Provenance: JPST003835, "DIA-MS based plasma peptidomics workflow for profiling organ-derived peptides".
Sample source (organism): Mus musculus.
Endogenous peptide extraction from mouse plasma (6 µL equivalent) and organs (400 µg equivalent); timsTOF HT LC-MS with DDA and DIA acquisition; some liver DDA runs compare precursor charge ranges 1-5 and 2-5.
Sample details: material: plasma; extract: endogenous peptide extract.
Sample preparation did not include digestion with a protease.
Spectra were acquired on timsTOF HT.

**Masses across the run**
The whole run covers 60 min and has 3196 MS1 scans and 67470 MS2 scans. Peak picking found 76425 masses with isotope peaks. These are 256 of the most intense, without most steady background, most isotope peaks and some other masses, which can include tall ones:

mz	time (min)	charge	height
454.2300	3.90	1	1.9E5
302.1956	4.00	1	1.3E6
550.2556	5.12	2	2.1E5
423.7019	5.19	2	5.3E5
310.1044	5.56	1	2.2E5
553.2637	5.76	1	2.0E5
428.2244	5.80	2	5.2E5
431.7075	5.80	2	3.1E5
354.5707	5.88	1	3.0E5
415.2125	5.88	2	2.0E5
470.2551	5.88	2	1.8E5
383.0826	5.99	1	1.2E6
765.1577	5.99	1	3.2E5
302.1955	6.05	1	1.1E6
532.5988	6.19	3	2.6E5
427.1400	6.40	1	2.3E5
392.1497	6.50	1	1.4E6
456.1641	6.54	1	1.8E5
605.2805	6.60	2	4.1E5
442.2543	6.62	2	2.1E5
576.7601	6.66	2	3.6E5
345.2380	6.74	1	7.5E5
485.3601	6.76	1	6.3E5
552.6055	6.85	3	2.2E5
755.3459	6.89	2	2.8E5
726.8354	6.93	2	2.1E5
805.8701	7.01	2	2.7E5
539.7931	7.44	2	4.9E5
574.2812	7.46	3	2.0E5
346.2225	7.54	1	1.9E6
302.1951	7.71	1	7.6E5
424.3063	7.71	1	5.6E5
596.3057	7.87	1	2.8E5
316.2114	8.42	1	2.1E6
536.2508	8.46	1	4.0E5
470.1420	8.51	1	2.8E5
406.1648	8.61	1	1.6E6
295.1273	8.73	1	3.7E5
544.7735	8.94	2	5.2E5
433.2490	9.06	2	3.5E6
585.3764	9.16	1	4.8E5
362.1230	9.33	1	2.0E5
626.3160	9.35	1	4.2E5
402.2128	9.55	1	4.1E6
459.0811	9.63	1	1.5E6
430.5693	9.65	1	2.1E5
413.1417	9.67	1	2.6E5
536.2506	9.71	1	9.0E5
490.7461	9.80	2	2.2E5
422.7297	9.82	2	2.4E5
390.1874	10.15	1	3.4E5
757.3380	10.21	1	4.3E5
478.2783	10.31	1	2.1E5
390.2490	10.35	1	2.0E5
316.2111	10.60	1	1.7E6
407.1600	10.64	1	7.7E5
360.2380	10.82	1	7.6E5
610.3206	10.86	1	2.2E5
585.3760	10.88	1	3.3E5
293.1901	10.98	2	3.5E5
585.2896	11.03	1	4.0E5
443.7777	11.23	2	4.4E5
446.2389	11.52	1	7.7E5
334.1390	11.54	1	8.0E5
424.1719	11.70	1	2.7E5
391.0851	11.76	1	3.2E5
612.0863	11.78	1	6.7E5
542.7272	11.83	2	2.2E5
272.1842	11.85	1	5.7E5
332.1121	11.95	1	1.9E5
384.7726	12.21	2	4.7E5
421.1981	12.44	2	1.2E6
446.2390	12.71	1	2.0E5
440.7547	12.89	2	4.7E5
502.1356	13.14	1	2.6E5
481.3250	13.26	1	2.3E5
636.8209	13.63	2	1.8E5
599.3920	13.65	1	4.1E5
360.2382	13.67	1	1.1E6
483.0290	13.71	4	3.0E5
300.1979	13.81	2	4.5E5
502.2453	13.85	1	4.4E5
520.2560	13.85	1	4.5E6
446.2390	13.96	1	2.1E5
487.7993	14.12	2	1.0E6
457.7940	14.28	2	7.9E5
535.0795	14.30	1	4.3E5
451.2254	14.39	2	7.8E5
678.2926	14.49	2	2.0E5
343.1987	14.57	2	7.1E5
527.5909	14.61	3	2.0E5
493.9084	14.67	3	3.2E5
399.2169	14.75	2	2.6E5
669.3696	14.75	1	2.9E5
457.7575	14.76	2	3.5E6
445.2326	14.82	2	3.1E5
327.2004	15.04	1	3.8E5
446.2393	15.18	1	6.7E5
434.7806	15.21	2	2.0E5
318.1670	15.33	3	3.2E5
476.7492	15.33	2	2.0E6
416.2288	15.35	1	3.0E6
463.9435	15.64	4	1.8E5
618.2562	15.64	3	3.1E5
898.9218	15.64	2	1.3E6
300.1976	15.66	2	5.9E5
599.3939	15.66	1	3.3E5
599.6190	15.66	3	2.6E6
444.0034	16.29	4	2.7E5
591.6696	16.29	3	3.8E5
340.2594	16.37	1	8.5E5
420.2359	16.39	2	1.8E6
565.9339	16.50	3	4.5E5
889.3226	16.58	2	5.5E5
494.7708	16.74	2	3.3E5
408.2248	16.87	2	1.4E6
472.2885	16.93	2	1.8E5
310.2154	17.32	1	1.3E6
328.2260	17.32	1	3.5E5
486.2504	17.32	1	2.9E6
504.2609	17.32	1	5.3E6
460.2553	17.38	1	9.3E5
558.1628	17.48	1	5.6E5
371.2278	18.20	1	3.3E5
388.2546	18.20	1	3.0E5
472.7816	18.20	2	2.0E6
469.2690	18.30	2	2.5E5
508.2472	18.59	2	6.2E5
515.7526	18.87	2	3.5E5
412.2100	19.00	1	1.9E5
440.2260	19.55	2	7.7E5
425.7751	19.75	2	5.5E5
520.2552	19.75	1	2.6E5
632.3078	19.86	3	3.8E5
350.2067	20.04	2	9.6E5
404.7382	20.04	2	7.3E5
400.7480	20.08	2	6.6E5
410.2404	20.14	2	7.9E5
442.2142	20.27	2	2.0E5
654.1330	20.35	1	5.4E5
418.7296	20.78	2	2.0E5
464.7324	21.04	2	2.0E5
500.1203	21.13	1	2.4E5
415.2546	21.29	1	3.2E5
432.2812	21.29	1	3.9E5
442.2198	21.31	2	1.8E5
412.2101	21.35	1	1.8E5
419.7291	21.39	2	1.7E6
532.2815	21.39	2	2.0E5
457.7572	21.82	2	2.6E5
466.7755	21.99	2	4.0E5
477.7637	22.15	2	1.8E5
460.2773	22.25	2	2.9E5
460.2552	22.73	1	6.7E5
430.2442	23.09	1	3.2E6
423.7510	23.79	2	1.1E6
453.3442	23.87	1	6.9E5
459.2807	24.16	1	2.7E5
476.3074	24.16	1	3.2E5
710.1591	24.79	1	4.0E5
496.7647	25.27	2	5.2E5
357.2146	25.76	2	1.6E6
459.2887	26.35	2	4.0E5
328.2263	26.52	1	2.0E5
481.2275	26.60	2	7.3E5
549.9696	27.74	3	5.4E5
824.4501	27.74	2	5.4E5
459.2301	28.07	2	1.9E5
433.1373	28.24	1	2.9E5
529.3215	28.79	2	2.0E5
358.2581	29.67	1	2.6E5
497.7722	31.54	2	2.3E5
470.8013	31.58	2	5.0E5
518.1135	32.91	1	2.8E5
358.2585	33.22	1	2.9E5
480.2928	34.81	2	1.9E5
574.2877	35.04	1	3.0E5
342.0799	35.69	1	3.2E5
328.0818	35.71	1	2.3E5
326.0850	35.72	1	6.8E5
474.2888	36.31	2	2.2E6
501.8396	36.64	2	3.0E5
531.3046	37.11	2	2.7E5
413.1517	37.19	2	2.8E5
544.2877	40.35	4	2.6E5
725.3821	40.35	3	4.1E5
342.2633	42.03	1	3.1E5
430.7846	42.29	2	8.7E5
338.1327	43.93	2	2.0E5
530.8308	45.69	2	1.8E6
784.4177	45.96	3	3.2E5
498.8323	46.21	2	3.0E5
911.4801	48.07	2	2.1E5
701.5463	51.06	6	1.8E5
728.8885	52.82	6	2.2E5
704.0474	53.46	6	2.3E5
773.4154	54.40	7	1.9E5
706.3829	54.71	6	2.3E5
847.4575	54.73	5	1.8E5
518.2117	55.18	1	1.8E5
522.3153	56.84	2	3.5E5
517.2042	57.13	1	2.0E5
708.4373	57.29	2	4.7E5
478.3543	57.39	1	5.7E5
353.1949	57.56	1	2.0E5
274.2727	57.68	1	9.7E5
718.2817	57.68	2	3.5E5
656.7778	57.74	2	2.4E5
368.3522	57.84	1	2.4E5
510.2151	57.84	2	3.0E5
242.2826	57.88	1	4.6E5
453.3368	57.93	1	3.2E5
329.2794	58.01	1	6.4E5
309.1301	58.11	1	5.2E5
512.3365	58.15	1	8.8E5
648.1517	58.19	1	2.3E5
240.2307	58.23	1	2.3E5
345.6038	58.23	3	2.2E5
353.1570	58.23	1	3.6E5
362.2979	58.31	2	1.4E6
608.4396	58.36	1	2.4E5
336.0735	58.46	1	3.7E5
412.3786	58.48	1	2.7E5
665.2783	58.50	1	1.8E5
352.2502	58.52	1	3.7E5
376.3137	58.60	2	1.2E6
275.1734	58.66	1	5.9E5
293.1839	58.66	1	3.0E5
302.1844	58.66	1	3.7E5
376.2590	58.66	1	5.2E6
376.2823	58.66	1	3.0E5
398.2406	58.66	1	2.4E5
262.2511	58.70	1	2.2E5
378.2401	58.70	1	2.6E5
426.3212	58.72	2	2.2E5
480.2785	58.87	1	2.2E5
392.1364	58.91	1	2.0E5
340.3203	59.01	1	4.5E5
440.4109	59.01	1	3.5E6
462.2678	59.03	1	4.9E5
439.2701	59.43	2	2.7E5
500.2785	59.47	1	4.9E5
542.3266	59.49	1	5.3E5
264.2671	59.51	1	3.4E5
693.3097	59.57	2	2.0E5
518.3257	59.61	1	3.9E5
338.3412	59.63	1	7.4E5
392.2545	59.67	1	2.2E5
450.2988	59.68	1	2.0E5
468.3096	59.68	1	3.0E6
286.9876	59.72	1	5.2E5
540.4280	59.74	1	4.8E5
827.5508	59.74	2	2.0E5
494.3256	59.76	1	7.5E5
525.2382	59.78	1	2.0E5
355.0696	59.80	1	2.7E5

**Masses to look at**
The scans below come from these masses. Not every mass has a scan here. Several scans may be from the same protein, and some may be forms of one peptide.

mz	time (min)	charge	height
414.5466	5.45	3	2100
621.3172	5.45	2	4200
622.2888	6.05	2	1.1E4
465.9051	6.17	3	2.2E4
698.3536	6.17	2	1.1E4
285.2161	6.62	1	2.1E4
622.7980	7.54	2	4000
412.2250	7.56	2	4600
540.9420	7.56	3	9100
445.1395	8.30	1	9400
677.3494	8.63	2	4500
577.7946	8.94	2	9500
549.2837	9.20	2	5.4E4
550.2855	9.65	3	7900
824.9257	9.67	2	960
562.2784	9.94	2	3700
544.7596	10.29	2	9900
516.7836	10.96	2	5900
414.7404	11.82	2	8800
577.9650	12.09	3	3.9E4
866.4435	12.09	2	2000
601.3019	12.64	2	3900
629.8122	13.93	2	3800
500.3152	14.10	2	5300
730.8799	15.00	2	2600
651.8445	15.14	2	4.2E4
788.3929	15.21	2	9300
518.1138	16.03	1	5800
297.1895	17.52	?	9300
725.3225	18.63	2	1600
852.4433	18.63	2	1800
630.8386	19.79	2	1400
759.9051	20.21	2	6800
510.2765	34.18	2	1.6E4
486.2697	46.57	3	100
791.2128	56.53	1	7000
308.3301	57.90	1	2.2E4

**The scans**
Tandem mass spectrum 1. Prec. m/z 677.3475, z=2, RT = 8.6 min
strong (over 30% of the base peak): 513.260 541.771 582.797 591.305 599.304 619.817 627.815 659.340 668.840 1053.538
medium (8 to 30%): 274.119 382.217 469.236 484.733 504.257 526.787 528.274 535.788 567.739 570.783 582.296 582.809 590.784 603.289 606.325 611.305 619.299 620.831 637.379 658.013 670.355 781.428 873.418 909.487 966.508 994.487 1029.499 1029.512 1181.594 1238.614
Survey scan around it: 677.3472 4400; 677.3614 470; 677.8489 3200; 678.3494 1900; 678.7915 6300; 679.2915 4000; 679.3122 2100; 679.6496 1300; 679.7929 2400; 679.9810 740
Fragment assignments: 873.42 [y9] | 1029.51 [y11 +GV] | 599.30 [y13(2+) +PA] | 627.82 [y14(2+) +G] | 637.38 [b7] | 781.43 [b9 +GS] | 909.49 [b10 +Q] | 966.51 [b11 +G] | 1053.54 [b12 +S] | 1181.59 [b13 +Q] | 591.31 [b13(2+)] | 1238.61 [b14 +G] | 619.82 [b14(2+)] | 541.77 [y12-H2O(2+)] | 590.78 [y13-NH3(2+)] | 619.30 [y14-NH3(2+)] | 382.22 [b9-H2O(2+)] | 582.30 [b13-H2O(2+)] | 582.80 [b13-NH3(2+)] | 611.31 [b14-NH3(2+)] | 668.84 [p-NH3(2+)]
Match: VGPAGVRGSQGSQGP
How sure: 0.99
Runners-up: none found
Source protein: Collagen alpha-2(I) chain (Col1a2, Q01149)

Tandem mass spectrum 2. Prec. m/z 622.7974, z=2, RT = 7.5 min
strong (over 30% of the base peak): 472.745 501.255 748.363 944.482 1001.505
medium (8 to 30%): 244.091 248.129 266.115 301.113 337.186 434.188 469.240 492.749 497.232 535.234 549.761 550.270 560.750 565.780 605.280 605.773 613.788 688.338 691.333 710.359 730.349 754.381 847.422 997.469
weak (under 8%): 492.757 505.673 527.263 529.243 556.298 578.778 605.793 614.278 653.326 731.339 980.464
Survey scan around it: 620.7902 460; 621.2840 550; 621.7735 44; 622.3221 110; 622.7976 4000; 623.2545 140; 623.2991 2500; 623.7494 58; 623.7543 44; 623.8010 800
Fragment assignments: 248.13 [y3 +TGA] | 434.19 [y5 +GE] | 535.23 [y6 +T] | 691.33 [y7 +R] | 748.36 [y8 +G] | 847.42 [y9 +V] | 944.48 [y10 +P] | 472.75 [y10(2+)] | 1001.51 [y11 +G] | 501.26 [y11(2+)] | 244.09 [b2 +DQ] | 301.11 [b3 +G] | 497.23 [b5 +PV] | 710.36 [b7 +GR] | 997.47 [b10 +TGE] | 549.76 [b11(2+) +T] | 730.35 [y8-H2O] | 731.34 [y8-NH3] | 492.75 [y11-NH3(2+)] | 469.24 [a5] | 613.79 [p-H2O(2+)] | 614.28 [p-NH3(2+)]
Match: DQGPVGRTGETGA
How sure: 0.99
Runners-up: none found
Source protein: Collagen alpha-2(I) chain (Col1a2, Q01149)

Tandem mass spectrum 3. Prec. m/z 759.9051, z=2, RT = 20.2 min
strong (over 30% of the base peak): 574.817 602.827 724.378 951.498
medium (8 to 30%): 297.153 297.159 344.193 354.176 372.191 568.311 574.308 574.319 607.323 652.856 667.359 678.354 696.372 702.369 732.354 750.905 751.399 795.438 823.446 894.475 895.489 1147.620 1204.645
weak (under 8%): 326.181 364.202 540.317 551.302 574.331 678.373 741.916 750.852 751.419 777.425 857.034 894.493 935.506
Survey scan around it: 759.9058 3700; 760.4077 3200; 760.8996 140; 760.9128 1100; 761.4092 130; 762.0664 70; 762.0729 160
Fragment assignments: 667.36 [y7] | 724.38 [y8 +G] | 823.45 [y9 +V] | 894.48 [y10 +A] | 951.50 [y11 +G] | 1147.62 [y13 +PV] | 574.32 [y13(2+)] | 1204.65 [y14 +G] | 602.83 [y14(2+)] | 372.19 [b5] | 568.31 [b7 +PV] | 696.37 [b9 +GA] | 795.44 [b10 +V] | 702.37 [b17(2+)] | 297.15 [b4-H2O] | 354.18 [b5-H2O] | 607.32 [b8-H2O] | 678.35 [b9-H2O] | 777.43 [b10-H2O] | 344.19 [a5] | 540.32 [a7] | 750.91 [p-H2O(2+)] | 751.40 [p-NH3(2+)]
Match: AGSVGPVGAVGPRGPSGP
How sure: 0.90
Runners-up: none found
Source protein: Collagen alpha-2(I) chain (Col1a2, Q01149)

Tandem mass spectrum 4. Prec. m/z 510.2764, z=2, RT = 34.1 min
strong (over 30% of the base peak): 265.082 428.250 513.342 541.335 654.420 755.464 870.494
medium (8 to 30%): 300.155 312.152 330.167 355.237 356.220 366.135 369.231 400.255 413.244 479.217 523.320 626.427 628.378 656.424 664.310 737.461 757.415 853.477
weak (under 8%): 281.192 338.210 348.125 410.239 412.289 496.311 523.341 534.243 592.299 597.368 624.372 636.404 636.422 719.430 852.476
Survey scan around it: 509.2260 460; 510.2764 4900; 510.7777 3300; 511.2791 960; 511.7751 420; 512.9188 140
Fragment assignments: 265.08 [y2 +DM] | 366.14 [y3 +T] | 479.22 [y4 +L] | 592.30 [y5 +I] | 428.25 [b4] | 541.34 [b5 +I] | 654.42 [b6 +L] | 755.46 [b7 +T] | 870.49 [b8 +D] | 348.13 [y3-H2O] | 410.24 [b4-H2O] | 523.32 [b5-H2O] | 636.40 [b6-H2O] | 737.46 [b7-H2O] | 369.23 [b7-H2O(2+)] | 852.48 [b8-H2O] | 400.26 [a4] | 513.34 [a5] | 626.43 [a6] | 300.16 [GLE internal] | 330.17 [LTD internal] | 338.21 [LEI-H2O internal] | 356.22 [LEI internal]
Match: KGLEILTDM
How sure: 0.99
Runners-up: none found
Source protein: T-complex protein 1 subunit delta (Cct4, P80315)

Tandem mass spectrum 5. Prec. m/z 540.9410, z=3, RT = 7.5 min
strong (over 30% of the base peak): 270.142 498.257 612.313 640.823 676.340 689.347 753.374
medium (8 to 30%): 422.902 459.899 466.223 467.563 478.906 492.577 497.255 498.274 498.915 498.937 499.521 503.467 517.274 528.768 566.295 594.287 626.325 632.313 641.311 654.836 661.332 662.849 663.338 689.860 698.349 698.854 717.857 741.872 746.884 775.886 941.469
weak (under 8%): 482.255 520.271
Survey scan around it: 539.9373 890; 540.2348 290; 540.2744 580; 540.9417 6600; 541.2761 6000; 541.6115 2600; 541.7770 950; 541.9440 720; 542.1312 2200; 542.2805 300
Fragment assignments: 270.14 [y3 +PGP] | 698.35 [y7] | 626.33 [y13(2+)] | 654.84 [y14(2+) +G] | 746.88 [y16(2+) +PS] | 498.26 [y16(3+)] | 566.30 [b7] | 612.31 [b14(2+)] | 676.34 [b15(2+) +Q] | 753.37 [b17(2+) +PG] | 689.35 [y15-H2O(2+)]
Match: AGPSGPVGKDGRSGQPGP
How sure: 0.90
Runners-up: none found
Source protein: Collagen alpha-2(I) chain (Col1a2, Q01149)

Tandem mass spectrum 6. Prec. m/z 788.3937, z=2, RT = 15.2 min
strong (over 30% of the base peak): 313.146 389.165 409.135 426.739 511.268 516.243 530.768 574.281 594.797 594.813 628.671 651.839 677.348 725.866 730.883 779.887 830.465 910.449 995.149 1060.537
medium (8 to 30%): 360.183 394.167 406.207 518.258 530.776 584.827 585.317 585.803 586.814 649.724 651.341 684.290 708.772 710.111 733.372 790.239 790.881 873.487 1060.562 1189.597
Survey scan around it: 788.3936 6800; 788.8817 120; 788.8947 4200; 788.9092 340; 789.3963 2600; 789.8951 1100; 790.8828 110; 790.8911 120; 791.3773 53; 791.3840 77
Fragment assignments: 389.17 [y4] | 574.28 [y6 +KG] | 1060.54 [y11] | 530.78 [y11(2+)] | 594.80 [y12(2+) +Q] | 651.34 [y13(2+) +L] | 516.24 [b4] | 651.84 [y13(2+) iso1]
Match: [-17.0265]-QYLQSGSVRKGPTGD
How sure: 0.90
Runners-up: none found
Source protein: Collagen alpha-2(I) chain (Col1a2, Q01149)

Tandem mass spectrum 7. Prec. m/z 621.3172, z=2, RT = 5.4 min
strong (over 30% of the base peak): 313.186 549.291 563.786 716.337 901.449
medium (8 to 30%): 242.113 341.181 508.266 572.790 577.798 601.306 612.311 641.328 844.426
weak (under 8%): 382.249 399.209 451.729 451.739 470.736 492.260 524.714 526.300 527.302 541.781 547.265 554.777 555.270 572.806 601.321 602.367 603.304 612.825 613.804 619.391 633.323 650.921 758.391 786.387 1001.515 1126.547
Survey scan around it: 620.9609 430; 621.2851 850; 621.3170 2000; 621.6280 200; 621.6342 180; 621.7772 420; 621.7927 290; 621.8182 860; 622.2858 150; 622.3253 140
Fragment assignments: 601.31 [y6] | 716.34 [y7 +D] | 844.43 [y8 +K] | 901.45 [y9 +G] | 549.29 [y11(2+) +PV] | 577.80 [y12(2+) +G] | 242.11 [b3 +SGP] | 341.18 [b4 +V] | 526.30 [b6 +GK] | 641.33 [b7 +D] | 1126.55 [b12] | 563.79 [b12(2+)] | 554.78 [b12-H2O(2+)] | 555.27 [b12-NH3(2+)] | 313.19 [a4] | 612.31 [p-H2O(2+)]
Match: SGPVGKDGRSGQP
How sure: 0.99
Runners-up: none found
Source protein: Collagen alpha-2(I) chain (Col1a2, Q01149)

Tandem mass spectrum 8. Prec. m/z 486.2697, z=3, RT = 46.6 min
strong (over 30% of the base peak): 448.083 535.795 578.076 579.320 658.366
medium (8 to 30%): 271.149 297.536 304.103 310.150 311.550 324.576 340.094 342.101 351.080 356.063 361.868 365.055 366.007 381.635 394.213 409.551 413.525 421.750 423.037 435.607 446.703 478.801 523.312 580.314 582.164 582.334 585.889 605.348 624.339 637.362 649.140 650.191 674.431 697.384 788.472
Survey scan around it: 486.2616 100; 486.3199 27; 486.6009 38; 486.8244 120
Fragment assignments: 658.37 [y5] | 421.75 [y7(2+) +AL] | 535.80 [y9(2+) +DL] | 579.32 [y10(2+) +S]
Match: DALSDLALHFLNK
How sure: 0.90
Runners-up: none found
Source protein: T-complex protein 1 subunit delta (Cct4, P80315)

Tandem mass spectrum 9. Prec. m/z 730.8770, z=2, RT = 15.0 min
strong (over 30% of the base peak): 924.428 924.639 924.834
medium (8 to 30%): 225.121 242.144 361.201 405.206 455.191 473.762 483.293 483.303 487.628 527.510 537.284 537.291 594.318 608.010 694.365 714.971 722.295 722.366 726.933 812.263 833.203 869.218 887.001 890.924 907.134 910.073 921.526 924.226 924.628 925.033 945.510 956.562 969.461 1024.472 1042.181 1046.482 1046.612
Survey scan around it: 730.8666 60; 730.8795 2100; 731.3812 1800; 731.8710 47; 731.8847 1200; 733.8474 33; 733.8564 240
Fragment assignments: 945.51 [y10] | 537.29 [y11(2+) +Q] | 594.32 [b11(2+)] | 722.37 [p-NH3(2+)]
Match: [-17.0265]-QYLQSGSVRKGPTG
How sure: 0.60
Runners-up: none found
Source protein: Collagen alpha-2(I) chain (Col1a2, Q01149), if the peptide is right

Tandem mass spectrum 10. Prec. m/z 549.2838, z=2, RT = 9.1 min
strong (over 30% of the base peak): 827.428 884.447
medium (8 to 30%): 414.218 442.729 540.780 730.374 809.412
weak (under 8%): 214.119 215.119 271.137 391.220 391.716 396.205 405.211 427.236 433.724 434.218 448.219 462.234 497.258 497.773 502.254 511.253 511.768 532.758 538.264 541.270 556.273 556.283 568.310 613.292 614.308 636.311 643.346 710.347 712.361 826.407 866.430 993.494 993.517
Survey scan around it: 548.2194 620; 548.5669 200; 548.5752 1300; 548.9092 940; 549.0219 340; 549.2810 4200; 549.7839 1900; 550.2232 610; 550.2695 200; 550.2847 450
Fragment assignments: 643.35 [y7] | 730.37 [y8 +S] | 827.43 [y9 +P] | 414.22 [y9(2+)] | 884.45 [y10 +G] | 442.73 [y10(2+)] | 214.12 [b2 +NV] | 826.41 [b9] | 462.23 [b10(2+) +P] | 511.77 [b11(2+) +V] | 568.31 [y6-H2O] | 712.36 [y8-H2O] | 809.41 [y9-H2O] | 405.21 [y9-H2O(2+)] | 433.72 [y10-H2O(2+)] | 434.22 [y10-NH3(2+)] | 556.27 [PSGKEG internal]
Match: NVGPSGKEGPVG
How sure: 0.99
Runners-up: none found
Source protein: Collagen alpha-2(I) chain (Col1a2, Q01149)

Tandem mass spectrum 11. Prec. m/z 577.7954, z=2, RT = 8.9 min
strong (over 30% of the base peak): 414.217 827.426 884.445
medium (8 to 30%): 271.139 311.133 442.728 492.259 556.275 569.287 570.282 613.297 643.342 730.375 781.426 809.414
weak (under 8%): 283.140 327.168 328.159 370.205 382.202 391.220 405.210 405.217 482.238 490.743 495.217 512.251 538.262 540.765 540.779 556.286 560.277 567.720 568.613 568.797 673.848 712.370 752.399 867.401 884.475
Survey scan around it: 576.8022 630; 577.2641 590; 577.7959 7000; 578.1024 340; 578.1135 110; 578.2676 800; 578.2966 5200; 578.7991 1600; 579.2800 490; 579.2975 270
Against scan 10, the neutral mass is about 57.02 Da heavier. Shared peaks include scan 10's y7, y8, y9, y9(2+), y10 and y10(2+). Shifted by that mass, divided by the ion's charge: scan 10's b2 to 271.14 (b3 here), b10(2+) to 490.74 (b11(2+) here).
Fragment assignments: 643.34 [y7] | 730.38 [y8 +S] | 827.43 [y9 +P] | 414.22 [y9(2+)] | 884.45 [y10 +G] | 442.73 [y10(2+)] | 492.26 [y11(2+) +V] | 271.14 [b3 +GNV] | 328.16 [b4 +G] | 512.25 [b6 +PS] | 490.74 [b11(2+)] | 712.37 [y8-H2O] | 809.41 [y9-H2O] | 405.21 [y9-H2O(2+)] | 540.77 [y12-NH3(2+)] | 311.13 [b4-NH3] | 495.22 [b6-NH3] | 482.24 [b11-NH3(2+)] | 568.80 [p-H2O(2+)] | 569.29 [p-NH3(2+)] | 556.28 [PSGKEG internal]
Match: GNVGPSGKEGPVG
How sure: 0.99
Runners-up: none found
Source protein: Collagen alpha-2(I) chain (Col1a2, Q01149)

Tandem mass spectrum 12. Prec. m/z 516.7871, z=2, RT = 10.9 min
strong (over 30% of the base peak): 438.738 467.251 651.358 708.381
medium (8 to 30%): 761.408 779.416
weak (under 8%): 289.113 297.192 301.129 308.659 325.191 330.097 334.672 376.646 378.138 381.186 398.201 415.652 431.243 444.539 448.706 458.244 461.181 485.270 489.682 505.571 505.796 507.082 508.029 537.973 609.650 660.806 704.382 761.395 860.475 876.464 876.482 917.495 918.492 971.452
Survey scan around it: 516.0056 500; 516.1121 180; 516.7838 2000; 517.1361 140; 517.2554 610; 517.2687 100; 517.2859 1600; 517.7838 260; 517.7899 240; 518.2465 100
Fragment assignments: 398.20 [y5] | 651.36 [y7 +PR] | 708.38 [y8 +G] | 779.42 [y9 +A] | 876.46 [y10 +P] | 438.74 [y10(2+)] | 467.25 [y11(2+) +G] | 325.19 [b4] | 860.48 [b10] | 917.50 [b11 +G] | 297.19 [a4] | 918.49 [b11 iso1]
Match: VGPAGPRGPAGP
How sure: 0.99
Runners-up: none found
Source protein: Collagen alpha-2(I) chain (Col1a2, Q01149)

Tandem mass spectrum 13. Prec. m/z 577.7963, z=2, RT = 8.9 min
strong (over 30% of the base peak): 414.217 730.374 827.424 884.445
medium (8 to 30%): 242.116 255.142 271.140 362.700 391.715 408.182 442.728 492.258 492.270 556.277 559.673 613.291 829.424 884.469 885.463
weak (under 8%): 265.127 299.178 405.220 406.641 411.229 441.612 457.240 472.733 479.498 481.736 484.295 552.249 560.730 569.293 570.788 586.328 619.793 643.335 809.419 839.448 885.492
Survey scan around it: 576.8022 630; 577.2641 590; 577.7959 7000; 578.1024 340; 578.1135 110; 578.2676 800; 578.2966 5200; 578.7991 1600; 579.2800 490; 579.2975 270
The same precursor as scan 11 and at about the same time. The peaks in common include scan 11's b3, y7, y8, y9, y9(2+), y10, y10(2+) and y11(2+).
Fragment assignments: 586.33 [y6] | 643.34 [y7 +G] | 730.37 [y8 +S] | 827.42 [y9 +P] | 414.22 [y9(2+)] | 884.45 [y10 +G] | 442.73 [y10(2+)] | 492.26 [y11(2+) +V] | 271.14 [b3 +GNV] | 569.29 [y6-NH3] | 809.42 [y9-H2O] | 408.18 [b5-NH3] | 552.25 [b7-NH3] | 481.74 [b11-H2O(2+)]
Match: GNVGPSGKEGPVG
How sure: 0.99
Runners-up: none found
Source protein: Collagen alpha-2(I) chain (Col1a2, Q01149)

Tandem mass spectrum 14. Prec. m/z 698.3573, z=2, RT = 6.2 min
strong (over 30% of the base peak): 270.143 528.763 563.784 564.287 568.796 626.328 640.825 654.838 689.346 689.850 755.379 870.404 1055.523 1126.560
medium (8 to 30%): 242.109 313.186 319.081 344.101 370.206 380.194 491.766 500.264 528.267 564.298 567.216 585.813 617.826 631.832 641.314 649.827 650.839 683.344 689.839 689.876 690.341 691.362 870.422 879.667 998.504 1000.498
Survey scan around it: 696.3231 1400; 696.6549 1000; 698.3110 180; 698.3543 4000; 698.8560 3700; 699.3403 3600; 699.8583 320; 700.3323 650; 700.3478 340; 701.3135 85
Relative to scan 7, this peptide measures about 154.08 Da heavier. Recurring here: scan 7's b3, b7, b12 and b12(2+). Moved by the same mass, divided by the ion's charge: scan 7's y6 to 755.38 (y8 here), y7 to 870.40 (y9 here), y9 to 1055.52 (y11 here), y11(2+) to 626.33 (y13(2+) here), y12(2+) to 654.84 (y14(2+) here).
Fragment assignments: 270.14 [y3 +PGP] | 755.38 [y8] | 870.40 [y9 +D] | 1055.52 [y11 +GK] | 528.27 [y11(2+)] | 626.33 [y13(2+) +PV] | 654.84 [y14(2+) +G] | 242.11 [b3 +SGP] | 641.31 [b7] | 998.50 [b11] | 1126.56 [b12 +Q] | 563.78 [b12(2+)] | 640.83 [b14(2+) +PG] | 568.80 [y12-H2O(2+)] | 380.19 [b5-H2O] | 689.35 [p-H2O(2+)] | 689.84 [p-NH3(2+)] | 689.85 [p-H2O(2+) iso1] | 690.34 [p-NH3(2+) iso1]
Match: SGPVGKDGRSGQPGP
How sure: 0.99
Runners-up: none found
Source protein: Collagen alpha-2(I) chain (Col1a2, Q01149)

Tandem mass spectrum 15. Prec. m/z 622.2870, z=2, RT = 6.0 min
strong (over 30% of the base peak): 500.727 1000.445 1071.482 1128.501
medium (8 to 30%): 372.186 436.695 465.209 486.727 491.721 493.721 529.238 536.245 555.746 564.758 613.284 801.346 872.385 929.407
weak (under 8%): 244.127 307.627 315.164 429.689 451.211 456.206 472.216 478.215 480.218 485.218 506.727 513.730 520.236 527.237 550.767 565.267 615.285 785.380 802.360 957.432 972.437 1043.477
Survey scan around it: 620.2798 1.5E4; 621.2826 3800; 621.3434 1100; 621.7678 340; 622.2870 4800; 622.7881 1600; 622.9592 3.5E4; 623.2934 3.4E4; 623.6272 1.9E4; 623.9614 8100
Fragment assignments: 244.13 [y3 +AGP] | 315.16 [y4 +A] | 372.19 [y5 +G] | 785.38 [y9] | 957.43 [y11 +GD] | 615.29 [b7] | 801.35 [b9 +GE] | 872.39 [b10 +A] | 436.70 [b10(2+)] | 929.41 [b11 +G] | 465.21 [b11(2+)] | 1000.45 [b12 +A] | 500.73 [b12(2+)] | 1071.48 [b13 +A] | 536.25 [b13(2+)] | 1128.50 [b14 +G] | 564.76 [b14(2+)] | 513.73 [y12-H2O(2+)] | 456.21 [b11-H2O(2+)] | 491.72 [b12-H2O(2+)] | 527.24 [b13-H2O(2+)] | 555.75 [b14-H2O(2+)] | 613.28 [p-H2O(2+)]
Match: AGASGDRGEAGAAGP
How sure: 0.99
Runners-up: none found
Source protein: Collagen alpha-2(I) chain (Col1a2, Q01149)

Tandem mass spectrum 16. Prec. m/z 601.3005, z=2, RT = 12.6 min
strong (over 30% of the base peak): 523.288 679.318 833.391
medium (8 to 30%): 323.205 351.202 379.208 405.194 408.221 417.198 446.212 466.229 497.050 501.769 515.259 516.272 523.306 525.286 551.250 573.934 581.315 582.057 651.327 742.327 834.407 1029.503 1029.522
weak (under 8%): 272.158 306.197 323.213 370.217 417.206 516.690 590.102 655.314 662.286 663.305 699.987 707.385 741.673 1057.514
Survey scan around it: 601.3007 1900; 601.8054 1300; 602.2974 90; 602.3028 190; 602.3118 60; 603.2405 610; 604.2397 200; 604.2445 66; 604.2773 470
Fragment assignments: 272.16 [y3 +VGP] | 523.29 [y6 +PGP] | 551.25 [b5] | 679.32 [b7 +GA] | 833.39 [b9 +PG] | 417.20 [b9(2+)] | 1029.50 [b11 +PV] | 515.26 [b11(2+)] | 351.20 [y4-H2O] | 405.19 [b4-H2O] | 662.29 [b7-NH3] | 408.22 [PGPVG internal]
Match: LHGDQGAPGPVGP
How sure: 0.90
Runners-up: none found
Source protein: Collagen alpha-2(I) chain (Col1a2, Q01149)

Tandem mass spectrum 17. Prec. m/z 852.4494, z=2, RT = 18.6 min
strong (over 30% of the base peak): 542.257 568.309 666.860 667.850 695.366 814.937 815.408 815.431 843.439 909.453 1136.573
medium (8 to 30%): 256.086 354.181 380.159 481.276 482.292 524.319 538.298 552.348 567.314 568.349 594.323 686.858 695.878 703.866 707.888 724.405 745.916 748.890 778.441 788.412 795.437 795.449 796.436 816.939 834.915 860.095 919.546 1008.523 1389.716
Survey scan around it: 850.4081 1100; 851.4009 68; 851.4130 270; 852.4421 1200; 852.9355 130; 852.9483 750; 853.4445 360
Compared with scan 3, the neutral mass is about 185.09 Da heavier. Recurring here: that scan's b7 and b10. Moved by the same mass, divided by the ion's charge: scan 3's y8 to 909.45 (y10 here), y9 to 1008.52 (y11 here), y11 to 1136.57 (y13 here), y13(2+) to 666.86 (y15(2+) here), y14 to 1389.72 (y16 here).
Fragment assignments: 542.26 [y6] | 909.45 [y10] | 1008.52 [y11 +V] | 1136.57 [y13 +GA] | 666.86 [y15(2+) +PV] | 1389.72 [y16 +G] | 695.37 [y16(2+)] | 788.41 [y18(2+) +SV] | 816.94 [y19(2+) +G] | 568.31 [b7] | 795.44 [b10 +GAV] | 814.94 [b19(2+)] | 686.86 [y16-NH3(2+)] | 354.18 [b5-H2O] | 843.44 [p-H2O(2+)] | 481.28 [PVGAVG internal] | 815.43 [b19(2+) iso1]
Match: AGSVGPVGAVGPRGPSGPQG
How sure: 0.90
Runners-up: none found
Source protein: Collagen alpha-2(I) chain (Col1a2, Q01149)

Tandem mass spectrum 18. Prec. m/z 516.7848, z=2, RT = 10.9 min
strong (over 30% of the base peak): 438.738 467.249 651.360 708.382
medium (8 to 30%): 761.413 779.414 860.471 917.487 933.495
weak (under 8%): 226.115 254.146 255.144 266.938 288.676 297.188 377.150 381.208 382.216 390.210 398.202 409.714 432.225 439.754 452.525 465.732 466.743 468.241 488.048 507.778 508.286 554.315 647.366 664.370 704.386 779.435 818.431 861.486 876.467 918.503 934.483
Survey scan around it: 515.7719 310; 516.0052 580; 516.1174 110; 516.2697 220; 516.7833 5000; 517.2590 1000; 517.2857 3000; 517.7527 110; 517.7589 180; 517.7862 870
Same precursor as scan 12 and at about the same time. Shared peaks include that scan's b11, y5, y7, y8, y9, y10, y10(2+) and y11(2+).
Fragment assignments: 398.20 [y5] | 554.32 [y6 +R] | 651.36 [y7 +P] | 708.38 [y8 +G] | 779.41 [y9 +A] | 390.21 [y9(2+)] | 876.47 [y10 +P] | 438.74 [y10(2+)] | 933.50 [y11 +G] | 467.25 [y11(2+)] | 254.15 [b3 +VGP] | 860.47 [b10] | 917.49 [b11 +G] | 507.78 [p-H2O(2+)] | 382.22 [AGPR internal]
Match: VGPAGPRGPAGP
How sure: 0.99
Runners-up: none found
Source protein: Collagen alpha-2(I) chain (Col1a2, Q01149)

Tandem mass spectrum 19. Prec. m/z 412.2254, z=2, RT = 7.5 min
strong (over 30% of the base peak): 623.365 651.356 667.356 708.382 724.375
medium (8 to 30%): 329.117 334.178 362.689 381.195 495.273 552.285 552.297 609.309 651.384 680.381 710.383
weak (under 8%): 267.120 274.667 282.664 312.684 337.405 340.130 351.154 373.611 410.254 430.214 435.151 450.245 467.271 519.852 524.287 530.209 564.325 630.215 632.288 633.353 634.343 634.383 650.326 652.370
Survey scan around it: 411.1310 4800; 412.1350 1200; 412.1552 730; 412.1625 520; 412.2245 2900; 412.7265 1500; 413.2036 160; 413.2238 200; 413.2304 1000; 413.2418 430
Fragment assignments: 667.36 [y7] | 334.18 [y7(2+)] | 724.38 [y8 +G] | 362.69 [y8(2+)] | 410.25 [b4] | 467.27 [b5 +G] | 564.33 [b6 +P] | 282.66 [b6(2+)] | 651.36 [b7 +S] | 708.38 [b8 +G] | 552.29 [y6-H2O] | 650.33 [y7-NH3] | 450.25 [b5-NH3] | 633.35 [b7-H2O] | 623.37 [a7] | 680.38 [a8]
Match: VGPRGPSGP
How sure: 0.99
Runners-up: none found
Source protein: Collagen alpha-2(I) chain (Col1a2, Q01149)

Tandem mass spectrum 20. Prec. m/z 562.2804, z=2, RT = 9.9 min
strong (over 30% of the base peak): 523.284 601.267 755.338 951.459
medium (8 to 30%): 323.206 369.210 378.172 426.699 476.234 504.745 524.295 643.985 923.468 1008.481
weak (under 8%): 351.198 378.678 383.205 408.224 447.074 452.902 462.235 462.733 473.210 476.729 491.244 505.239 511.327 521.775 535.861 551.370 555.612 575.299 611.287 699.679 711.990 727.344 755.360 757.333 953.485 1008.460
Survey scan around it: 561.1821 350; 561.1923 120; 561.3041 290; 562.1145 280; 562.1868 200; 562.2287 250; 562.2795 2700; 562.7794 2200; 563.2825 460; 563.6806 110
Fragment assignments: 369.21 [y4] | 523.28 [y6 +PG] | 473.21 [b5] | 601.27 [b6 +Q] | 755.34 [b8 +PG] | 378.17 [b8(2+)] | 426.70 [b9(2+) +P] | 951.46 [b10 +V] | 476.23 [b10(2+)] | 1008.48 [b11 +G] | 504.75 [b11(2+)] | 351.20 [y4-H2O] | 727.34 [a8] | 923.47 [a10] | 408.22 [PGPVG internal]
Match: DGRSGQPGPVGP
How sure: 0.99
Runners-up: none found
Source protein: Collagen alpha-2(I) chain (Col1a2, Q01149)

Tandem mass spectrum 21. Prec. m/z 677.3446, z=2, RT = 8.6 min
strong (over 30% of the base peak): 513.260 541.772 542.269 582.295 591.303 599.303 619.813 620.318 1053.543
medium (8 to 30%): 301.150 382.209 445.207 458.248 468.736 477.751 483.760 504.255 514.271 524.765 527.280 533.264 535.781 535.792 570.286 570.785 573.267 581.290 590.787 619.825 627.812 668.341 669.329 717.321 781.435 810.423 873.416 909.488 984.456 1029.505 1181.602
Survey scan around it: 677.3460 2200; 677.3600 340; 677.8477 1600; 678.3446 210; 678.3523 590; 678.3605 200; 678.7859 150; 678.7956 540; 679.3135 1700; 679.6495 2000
Same precursor as scan 1 and at about the same time. Shared peaks include scan 1's b12, b13, b13(2+), b14(2+), y9, y11, y13(2+) and y14(2+).
Fragment assignments: 301.15 [y3 +QGP] | 445.21 [y5 +GS] | 573.27 [y6 +Q] | 717.32 [y8 +GS] | 873.42 [y9 +R] | 1029.51 [y11 +GV] | 599.30 [y13(2+) +PA] | 627.81 [y14(2+) +G] | 382.21 [b5] | 781.44 [b9] | 909.49 [b10 +Q] | 483.76 [b11(2+) +G] | 1053.54 [b12 +S] | 527.28 [b12(2+)] | 1181.60 [b13 +Q] | 591.30 [b13(2+)] | 619.81 [b14(2+) +G] | 541.77 [y12-H2O(2+)] | 542.27 [y12-NH3(2+)] | 590.79 [y13-NH3(2+)] | 582.30 [b13-H2O(2+)] | 668.34 [p-H2O(2+)] | 620.32 [b14(2+) iso1]
Match: VGPAGVRGSQGSQGP
How sure: 0.99
Runners-up: none found
Source protein: Collagen alpha-2(I) chain (Col1a2, Q01149)

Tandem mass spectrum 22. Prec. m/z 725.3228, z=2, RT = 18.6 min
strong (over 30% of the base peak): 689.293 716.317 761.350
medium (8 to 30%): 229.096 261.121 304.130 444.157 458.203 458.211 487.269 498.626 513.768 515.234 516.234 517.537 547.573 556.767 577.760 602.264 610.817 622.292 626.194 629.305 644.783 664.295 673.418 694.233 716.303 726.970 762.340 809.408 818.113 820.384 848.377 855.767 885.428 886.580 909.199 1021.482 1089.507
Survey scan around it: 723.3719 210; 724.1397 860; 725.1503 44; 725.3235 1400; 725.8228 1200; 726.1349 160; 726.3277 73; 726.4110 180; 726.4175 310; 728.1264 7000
Fragment assignments: 304.13 [y3 +PMG] | 458.20 [y5 +PG] | 515.23 [y6 +G] | 602.26 [y7 +S] | 689.29 [y8 +S] | 761.35 [b7] | 848.38 [b8 +S] | 622.29 [b13(2+)] | 820.38 [a8] | 716.32 [p-H2O(2+)]
Match: [-17.0265]-QYSDKGVSSGPGPMG
How sure: 0.90
Runners-up: none found
Source protein: Collagen alpha-2(I) chain (Col1a2, Q01149)

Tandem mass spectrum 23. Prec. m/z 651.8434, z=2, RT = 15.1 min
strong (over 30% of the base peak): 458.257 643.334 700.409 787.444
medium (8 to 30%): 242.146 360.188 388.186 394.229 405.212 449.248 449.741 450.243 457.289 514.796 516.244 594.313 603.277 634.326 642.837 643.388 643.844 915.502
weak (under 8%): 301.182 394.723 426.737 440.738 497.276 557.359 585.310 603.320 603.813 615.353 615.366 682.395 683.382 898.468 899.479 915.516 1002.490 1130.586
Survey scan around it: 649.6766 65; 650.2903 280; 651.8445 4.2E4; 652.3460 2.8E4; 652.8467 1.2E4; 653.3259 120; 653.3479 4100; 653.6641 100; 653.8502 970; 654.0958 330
Against scan 6, the neutral mass is about 273.10 Da lighter. Shared peaks include that scan's b4. Shifted by that mass, divided by the ion's charge: that scan's y6 to 301.18 (y3 here), y11 to 787.44 (y8 here), y11(2+) to 394.23 (y8(2+) here), y12(2+) to 458.26 (y9(2+) here), y13(2+) to 514.80 (y10(2+) here).
Fragment assignments: 301.18 [y3 +KGP] | 457.29 [y4 +R] | 643.39 [y6 +SV] | 700.41 [y7 +G] | 787.44 [y8 +S] | 394.23 [y8(2+)] | 915.50 [y9 +Q] | 458.26 [y9(2+)] | 514.80 [y10(2+) +L] | 388.19 [b3 +[-17.0265]-QYL] | 516.24 [b4 +Q] | 603.28 [b5 +S] | 1002.49 [b9] | 1130.59 [b10 +K] | 594.31 [b11(2+) +G] | 682.40 [y7-H2O] | 683.38 [y7-NH3] | 898.47 [y9-NH3] | 449.25 [y9-H2O(2+)] | 449.74 [y9-NH3(2+)] | 585.31 [b11-H2O(2+)] | 360.19 [a3] | 642.84 [p-H2O(2+)] | 643.33 [p-NH3(2+)] | 405.21 [YLQ internal]
Match: [-17.0265]-QYLQSGSVRKGP
How sure: 0.99
Runners-up: none found
Source protein: Collagen alpha-2(I) chain (Col1a2, Q01149)

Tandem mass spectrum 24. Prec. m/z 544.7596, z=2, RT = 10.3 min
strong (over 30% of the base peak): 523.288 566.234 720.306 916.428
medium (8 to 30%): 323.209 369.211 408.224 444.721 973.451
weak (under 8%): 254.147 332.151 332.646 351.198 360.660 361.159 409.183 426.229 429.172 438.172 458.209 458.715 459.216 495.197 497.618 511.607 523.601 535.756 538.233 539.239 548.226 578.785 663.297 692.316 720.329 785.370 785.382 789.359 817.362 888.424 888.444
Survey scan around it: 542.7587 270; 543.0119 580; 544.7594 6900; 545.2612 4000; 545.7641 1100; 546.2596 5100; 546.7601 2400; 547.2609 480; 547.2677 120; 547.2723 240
Against scan 16, the neutral mass is about 113.08 Da lighter. Shared peaks include that scan's y6. Moved by the same mass, divided by the ion's charge: scan 16's b5 to 438.17 (b4 here), b7 to 566.23 (b6 here), b9 to 720.31 (b8 here), b9(2+) to 360.66 (b8(2+) here), b11 to 916.43 (b10 here).
Fragment assignments: 369.21 [y4] | 426.23 [y5 +G] | 523.29 [y6 +P] | 438.17 [b4] | 495.20 [b5 +G] | 566.23 [b6 +A] | 663.30 [b7 +P] | 332.15 [b7(2+)] | 720.31 [b8 +G] | 360.66 [b8(2+)] | 817.36 [b9 +P] | 409.18 [b9(2+)] | 916.43 [b10 +V] | 458.72 [b10(2+)] | 973.45 [b11 +G] | 548.23 [b6-H2O] | 692.32 [a8] | 535.76 [p-H2O(2+)] | 408.22 [PGPVG internal]
Match: HGDQGAPGPVGP
How sure: 0.99
Runners-up: none found
Source protein: Collagen alpha-2(I) chain (Col1a2, Q01149)

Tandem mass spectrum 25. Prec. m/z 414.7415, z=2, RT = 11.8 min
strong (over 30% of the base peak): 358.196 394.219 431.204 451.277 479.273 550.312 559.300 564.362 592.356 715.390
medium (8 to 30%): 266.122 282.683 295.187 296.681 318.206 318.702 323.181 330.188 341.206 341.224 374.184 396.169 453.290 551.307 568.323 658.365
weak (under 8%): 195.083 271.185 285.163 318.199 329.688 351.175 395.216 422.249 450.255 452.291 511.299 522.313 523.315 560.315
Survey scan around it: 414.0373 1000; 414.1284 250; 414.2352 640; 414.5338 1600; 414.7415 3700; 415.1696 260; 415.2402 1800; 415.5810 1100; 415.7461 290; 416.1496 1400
Fragment assignments: 374.18 [y3 +HAF] | 431.20 [y4 +G] | 559.30 [y5 +K] | 658.37 [y6 +V] | 329.69 [y6(2+)] | 715.39 [y7 +G] | 358.20 [y7(2+)] | 592.36 [b6] | 296.68 [b6(2+)] | 564.36 [a6] | 266.12 [GHA internal] | 323.18 [KGH internal] | 394.22 [KGHA internal] | 422.25 [VKGH internal]
Match: LGVKGHAF
How sure: 0.99
Runners-up: none found
Source protein: Transcription factor JunB (Junb, P09450)

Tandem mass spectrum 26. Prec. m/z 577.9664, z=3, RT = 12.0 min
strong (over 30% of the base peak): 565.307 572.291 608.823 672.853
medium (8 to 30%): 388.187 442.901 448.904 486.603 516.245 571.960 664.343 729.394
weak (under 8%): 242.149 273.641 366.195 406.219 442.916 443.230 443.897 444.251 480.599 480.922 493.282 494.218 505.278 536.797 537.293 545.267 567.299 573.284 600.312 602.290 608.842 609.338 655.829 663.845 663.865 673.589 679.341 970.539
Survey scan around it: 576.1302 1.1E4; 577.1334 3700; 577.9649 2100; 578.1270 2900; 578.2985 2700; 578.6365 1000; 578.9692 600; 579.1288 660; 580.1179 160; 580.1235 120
Against scan 6, this peptide measures about 156.10 Da heavier. Recurring here: scan 6's b4. Moved by the same mass, divided by the ion's charge: that scan's y4 to 545.27 (y5 here), y11(2+) to 608.82 (y12(2+) here), y12(2+) to 672.85 (y13(2+) here), y13(2+) to 729.39 (y14(2+) here).
Fragment assignments: 545.27 [y5] | 602.29 [y6 +G] | 493.28 [y9(2+) +VRK] | 536.80 [y10(2+) +S] | 565.31 [y11(2+) +G] | 608.82 [y12(2+) +S] | 672.85 [y13(2+) +Q] | 448.90 [y13(3+)] | 729.39 [y14(2+) +L] | 388.19 [b3 +[-17.0265]-QYL] | 516.25 [b4 +Q] | 600.31 [y12-NH3(2+)] | 663.85 [y13-H2O(2+)] | 664.34 [y13-NH3(2+)] | 571.96 [p-H2O(3+)] | 572.29 [p-NH3(3+)] | 242.15 [LQ internal]
Match: [-17.0265]-QYLQSGSVRKGPTGDR
How sure: 0.99
Runners-up: none found
Source protein: Collagen alpha-2(I) chain (Col1a2, Q01149)

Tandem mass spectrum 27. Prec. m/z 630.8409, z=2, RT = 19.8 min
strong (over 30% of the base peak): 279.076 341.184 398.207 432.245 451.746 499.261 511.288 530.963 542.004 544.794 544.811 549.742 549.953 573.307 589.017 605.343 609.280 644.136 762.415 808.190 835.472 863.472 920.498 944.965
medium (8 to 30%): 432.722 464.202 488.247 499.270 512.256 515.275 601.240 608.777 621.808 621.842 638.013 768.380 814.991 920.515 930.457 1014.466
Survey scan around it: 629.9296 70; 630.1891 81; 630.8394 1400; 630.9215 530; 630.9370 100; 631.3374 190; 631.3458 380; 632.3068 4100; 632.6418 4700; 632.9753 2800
Fragment assignments: 341.18 [y4] | 398.21 [y5 +G] | 511.29 [y6 +I] | 762.42 [y9 +PGP] | 499.26 [b5] | 863.47 [b9] | 432.25 [b9(2+)] | 920.50 [b10 +G] | 544.79 [b12(2+) +PA] | 573.31 [b13(2+) +G] | 451.75 [b10-H2O(2+)] | 621.84 [p-H2O(2+)]
Match: GIDGRPGPIGPAGP
How sure: 0.90
Runners-up: none found
Source protein: Collagen alpha-2(I) chain (Col1a2, Q01149)

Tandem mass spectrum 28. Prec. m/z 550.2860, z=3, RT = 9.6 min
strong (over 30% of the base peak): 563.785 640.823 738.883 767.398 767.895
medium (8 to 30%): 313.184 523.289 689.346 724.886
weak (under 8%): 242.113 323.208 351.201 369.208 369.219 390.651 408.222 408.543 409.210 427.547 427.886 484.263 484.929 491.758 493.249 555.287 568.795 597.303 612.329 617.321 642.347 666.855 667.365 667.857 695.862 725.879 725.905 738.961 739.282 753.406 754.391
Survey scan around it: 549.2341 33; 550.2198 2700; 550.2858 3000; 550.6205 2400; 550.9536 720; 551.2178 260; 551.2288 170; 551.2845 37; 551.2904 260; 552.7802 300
Relative to scan 14, the neutral mass is about 253.14 Da heavier. The peaks in common include scan 14's b3, b12(2+) and b14(2+). Shifted by that mass: scan 14's y3 to 523.29 (y6 here).
Fragment assignments: 369.21 [y4] | 523.29 [y6 +PG] | 242.11 [b3 +SGP] | 563.79 [b12(2+)] | 640.82 [b14(2+) +PG] | 689.35 [b15(2+) +P] | 738.88 [b16(2+) +V] | 767.40 [b17(2+) +G] | 351.20 [y4-H2O] | 617.32 [y13-H2O(2+)] | 695.86 [y15-NH3(2+)] | 408.22 [PGPVG internal] | 767.90 [b17(2+) iso1]
Match: SGPVGKDGRSGQPGPVGP
How sure: 0.90
Runners-up: none found
Source protein: Collagen alpha-2(I) chain (Col1a2, Q01149)

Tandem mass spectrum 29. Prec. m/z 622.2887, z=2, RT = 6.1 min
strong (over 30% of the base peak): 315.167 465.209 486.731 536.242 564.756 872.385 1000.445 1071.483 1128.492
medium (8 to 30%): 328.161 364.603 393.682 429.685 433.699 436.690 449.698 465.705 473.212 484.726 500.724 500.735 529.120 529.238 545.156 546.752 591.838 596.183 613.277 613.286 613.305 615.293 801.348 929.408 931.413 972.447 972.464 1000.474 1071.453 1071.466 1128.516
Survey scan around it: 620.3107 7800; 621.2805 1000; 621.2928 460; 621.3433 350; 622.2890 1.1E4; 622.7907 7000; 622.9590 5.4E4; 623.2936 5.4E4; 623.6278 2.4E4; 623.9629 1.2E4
Same precursor as scan 15 and at about the same time. Shared peaks include that scan's b11(2+), b12, b12(2+), b13, b13(2+), b14, b14(2+) and y4.
Fragment assignments: 315.17 [y4] | 615.29 [b7] | 801.35 [b9 +GE] | 872.39 [b10 +A] | 436.69 [b10(2+)] | 929.41 [b11 +G] | 465.21 [b11(2+)] | 1000.45 [b12 +A] | 500.72 [b12(2+)] | 1071.48 [b13 +A] | 536.24 [b13(2+)] | 1128.49 [b14 +G] | 564.76 [b14(2+)] | 972.45 [a12] | 613.28 [p-H2O(2+)]
Match: AGASGDRGEAGAAGP
How sure: 0.99
Runners-up: none found
Source protein: Collagen alpha-2(I) chain (Col1a2, Q01149)

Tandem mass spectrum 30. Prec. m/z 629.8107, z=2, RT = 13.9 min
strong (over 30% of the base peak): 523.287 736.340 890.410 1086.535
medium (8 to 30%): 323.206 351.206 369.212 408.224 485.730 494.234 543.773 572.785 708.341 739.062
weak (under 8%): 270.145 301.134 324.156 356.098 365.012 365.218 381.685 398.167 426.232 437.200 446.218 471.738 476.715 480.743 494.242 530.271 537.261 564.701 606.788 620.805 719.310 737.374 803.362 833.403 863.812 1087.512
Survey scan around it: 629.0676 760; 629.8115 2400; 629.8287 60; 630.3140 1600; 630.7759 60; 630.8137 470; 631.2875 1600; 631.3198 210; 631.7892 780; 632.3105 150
Against scan 16, the neutral mass is about 57.02 Da heavier. The peaks in common include that scan's y6. Moved by the same mass, divided by the ion's charge: scan 16's b7 to 736.34 (b8 here), b9 to 890.41 (b10 here), b11 to 1086.54 (b12 here), b11(2+) to 543.77 (b12(2+) here).
Fragment assignments: 369.21 [y4] | 426.23 [y5 +G] | 523.29 [y6 +P] | 736.34 [b8] | 833.40 [b9 +P] | 890.41 [b10 +G] | 494.23 [b11(2+) +P] | 1086.54 [b12 +V] | 543.77 [b12(2+)] | 719.31 [b8-NH3] | 437.20 [b10-NH3(2+)] | 485.73 [b11-NH3(2+)] | 708.34 [a8] | 620.81 [p-H2O(2+)] | 408.22 [PGPVG internal]
Match: GLHGDQGAPGPVGP
How sure: 0.90
Runners-up: none found
Source protein: Collagen alpha-2(I) chain (Col1a2, Q01149)

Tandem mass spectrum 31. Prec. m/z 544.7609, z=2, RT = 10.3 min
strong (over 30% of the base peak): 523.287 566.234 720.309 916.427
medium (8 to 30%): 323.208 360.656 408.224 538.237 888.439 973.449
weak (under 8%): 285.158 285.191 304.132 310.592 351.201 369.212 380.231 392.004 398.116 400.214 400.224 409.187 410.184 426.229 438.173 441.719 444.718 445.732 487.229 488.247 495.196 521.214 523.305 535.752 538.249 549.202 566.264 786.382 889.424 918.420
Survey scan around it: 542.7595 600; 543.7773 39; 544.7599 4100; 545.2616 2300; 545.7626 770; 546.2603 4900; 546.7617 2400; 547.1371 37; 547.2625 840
The same precursor as scan 24 and at about the same time. Shared peaks include that scan's b8, b8(2+), b9(2+), b10, b11, y4, y5 and y6.
Fragment assignments: 369.21 [y4] | 426.23 [y5 +G] | 523.29 [y6 +P] | 438.17 [b4] | 495.20 [b5 +G] | 566.23 [b6 +A] | 720.31 [b8 +PG] | 360.66 [b8(2+)] | 409.19 [b9(2+) +P] | 916.43 [b10 +V] | 973.45 [b11 +G] | 487.23 [b11(2+)] | 351.20 [y4-H2O] | 549.20 [b6-NH3] | 538.24 [a6] | 888.44 [a10] | 535.75 [p-H2O(2+)] | 408.22 [PGPVG internal]
Match: HGDQGAPGPVGP
How sure: 0.99
Runners-up: none found
Source protein: Collagen alpha-2(I) chain (Col1a2, Q01149)

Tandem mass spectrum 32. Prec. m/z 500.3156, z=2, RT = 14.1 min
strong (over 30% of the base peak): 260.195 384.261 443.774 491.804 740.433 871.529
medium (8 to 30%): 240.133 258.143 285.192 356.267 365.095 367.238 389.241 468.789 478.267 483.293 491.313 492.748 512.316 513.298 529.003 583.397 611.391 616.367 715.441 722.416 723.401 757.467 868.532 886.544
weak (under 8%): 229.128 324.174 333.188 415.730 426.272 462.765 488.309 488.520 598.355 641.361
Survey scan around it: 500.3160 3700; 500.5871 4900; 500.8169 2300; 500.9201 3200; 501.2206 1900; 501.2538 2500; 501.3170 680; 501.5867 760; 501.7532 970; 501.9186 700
Fragment assignments: 260.20 [y2 +KI] | 389.24 [y3 +E] | 488.31 [y4 +V] | 616.37 [y5 +Q] | 715.44 [y6 +V] | 871.53 [y8 +GV] | 285.19 [b3 +KGV] | 384.26 [b4 +V] | 512.32 [b5 +Q] | 611.39 [b6 +V] | 740.43 [b7 +E] | 868.53 [b8 +K] | 598.36 [y5-H2O] | 367.24 [b4-NH3] | 722.42 [b7-H2O] | 723.40 [b7-NH3] | 356.27 [a4] | 583.40 [a6] | 491.31 [p-H2O(2+)] | 491.80 [p-NH3(2+)] | 240.13 [EK-H2O internal] | 258.14 [EK internal] | 426.27 [VVQV internal]
Match: KGVVQVEKI
How sure: 0.99
Runners-up: none found
Source protein: Nucleolar GTP-binding protein 2 (Gnl2, Q99LH1)

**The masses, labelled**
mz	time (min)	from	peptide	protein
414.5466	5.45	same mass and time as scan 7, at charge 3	SGPVGKDGRSGQP	Col1a2
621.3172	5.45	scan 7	SGPVGKDGRSGQP	Col1a2
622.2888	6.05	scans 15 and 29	AGASGDRGEAGAAGP	Col1a2
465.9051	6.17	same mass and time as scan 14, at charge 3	SGPVGKDGRSGQPGP	Col1a2
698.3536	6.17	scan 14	SGPVGKDGRSGQPGP	Col1a2
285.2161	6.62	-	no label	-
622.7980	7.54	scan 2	DQGPVGRTGETGA	Col1a2
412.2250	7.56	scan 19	VGPRGPSGP	Col1a2
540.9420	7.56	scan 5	AGPSGPVGKDGRSGQPGP	Col1a2
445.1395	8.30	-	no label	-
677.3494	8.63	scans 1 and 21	VGPAGVRGSQGSQGP	Col1a2
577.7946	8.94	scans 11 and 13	GNVGPSGKEGPVG	Col1a2
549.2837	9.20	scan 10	NVGPSGKEGPVG	Col1a2
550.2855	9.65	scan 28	SGPVGKDGRSGQPGPVGP	Col1a2
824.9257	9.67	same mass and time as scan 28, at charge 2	SGPVGKDGRSGQPGPVGP	Col1a2
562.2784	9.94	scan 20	DGRSGQPGPVGP	Col1a2
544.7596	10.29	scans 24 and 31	HGDQGAPGPVGP	Col1a2
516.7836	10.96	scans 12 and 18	VGPAGPRGPAGP	Col1a2
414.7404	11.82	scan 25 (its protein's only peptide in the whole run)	LGVKGHAF	Junb (rests on one peptide)
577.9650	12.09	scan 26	[-17.0265]-QYLQSGSVRKGPTGDR	Col1a2
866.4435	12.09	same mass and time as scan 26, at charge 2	[-17.0265]-QYLQSGSVRKGPTGDR	Col1a2
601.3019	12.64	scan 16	LHGDQGAPGPVGP	Col1a2
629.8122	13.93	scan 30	GLHGDQGAPGPVGP	Col1a2
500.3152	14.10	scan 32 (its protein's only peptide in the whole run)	KGVVQVEKI	Gnl2 (rests on one peptide)
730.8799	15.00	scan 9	[-17.0265]-QYLQSGSVRKGPTG (uncertain)	Col1a2, if the peptide is right
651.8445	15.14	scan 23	[-17.0265]-QYLQSGSVRKGP	Col1a2
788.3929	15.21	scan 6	[-17.0265]-QYLQSGSVRKGPTGD	Col1a2
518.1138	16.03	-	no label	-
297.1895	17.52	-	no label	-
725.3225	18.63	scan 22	[-17.0265]-QYSDKGVSSGPGPMG	Col1a2
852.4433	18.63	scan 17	AGSVGPVGAVGPRGPSGPQG	Col1a2
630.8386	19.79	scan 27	GIDGRPGPIGPAGP	Col1a2
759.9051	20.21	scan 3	AGSVGPVGAVGPRGPSGP	Col1a2
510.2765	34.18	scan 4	KGLEILTDM	Cct4
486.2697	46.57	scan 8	DALSDLALHFLNK	Cct4
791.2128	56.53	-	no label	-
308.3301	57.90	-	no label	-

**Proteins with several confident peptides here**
- Scans 1, 2, 3, 5, 6, 7, 10, 11, 12, 13, 14, 15, 16, 17, 18, 19, 20, 21, 22, 23, 24, 26, 27, 28, 29, 30 and 31: 22 peptides of Collagen alpha-2(I) chain (Col1a2, Q01149). These scans cover residues 23-38, 86-100, 463-475, 478-491, 693-707, 830-842, 990-1009 and 1042-1094 of its 1372 residues. Scan 9 may belong here too.
- Scans 4 and 8: 2 peptides of T-complex protein 1 subunit delta (Cct4, P80315). These scans cover residues 143-151 and 307-319 of its 539 residues.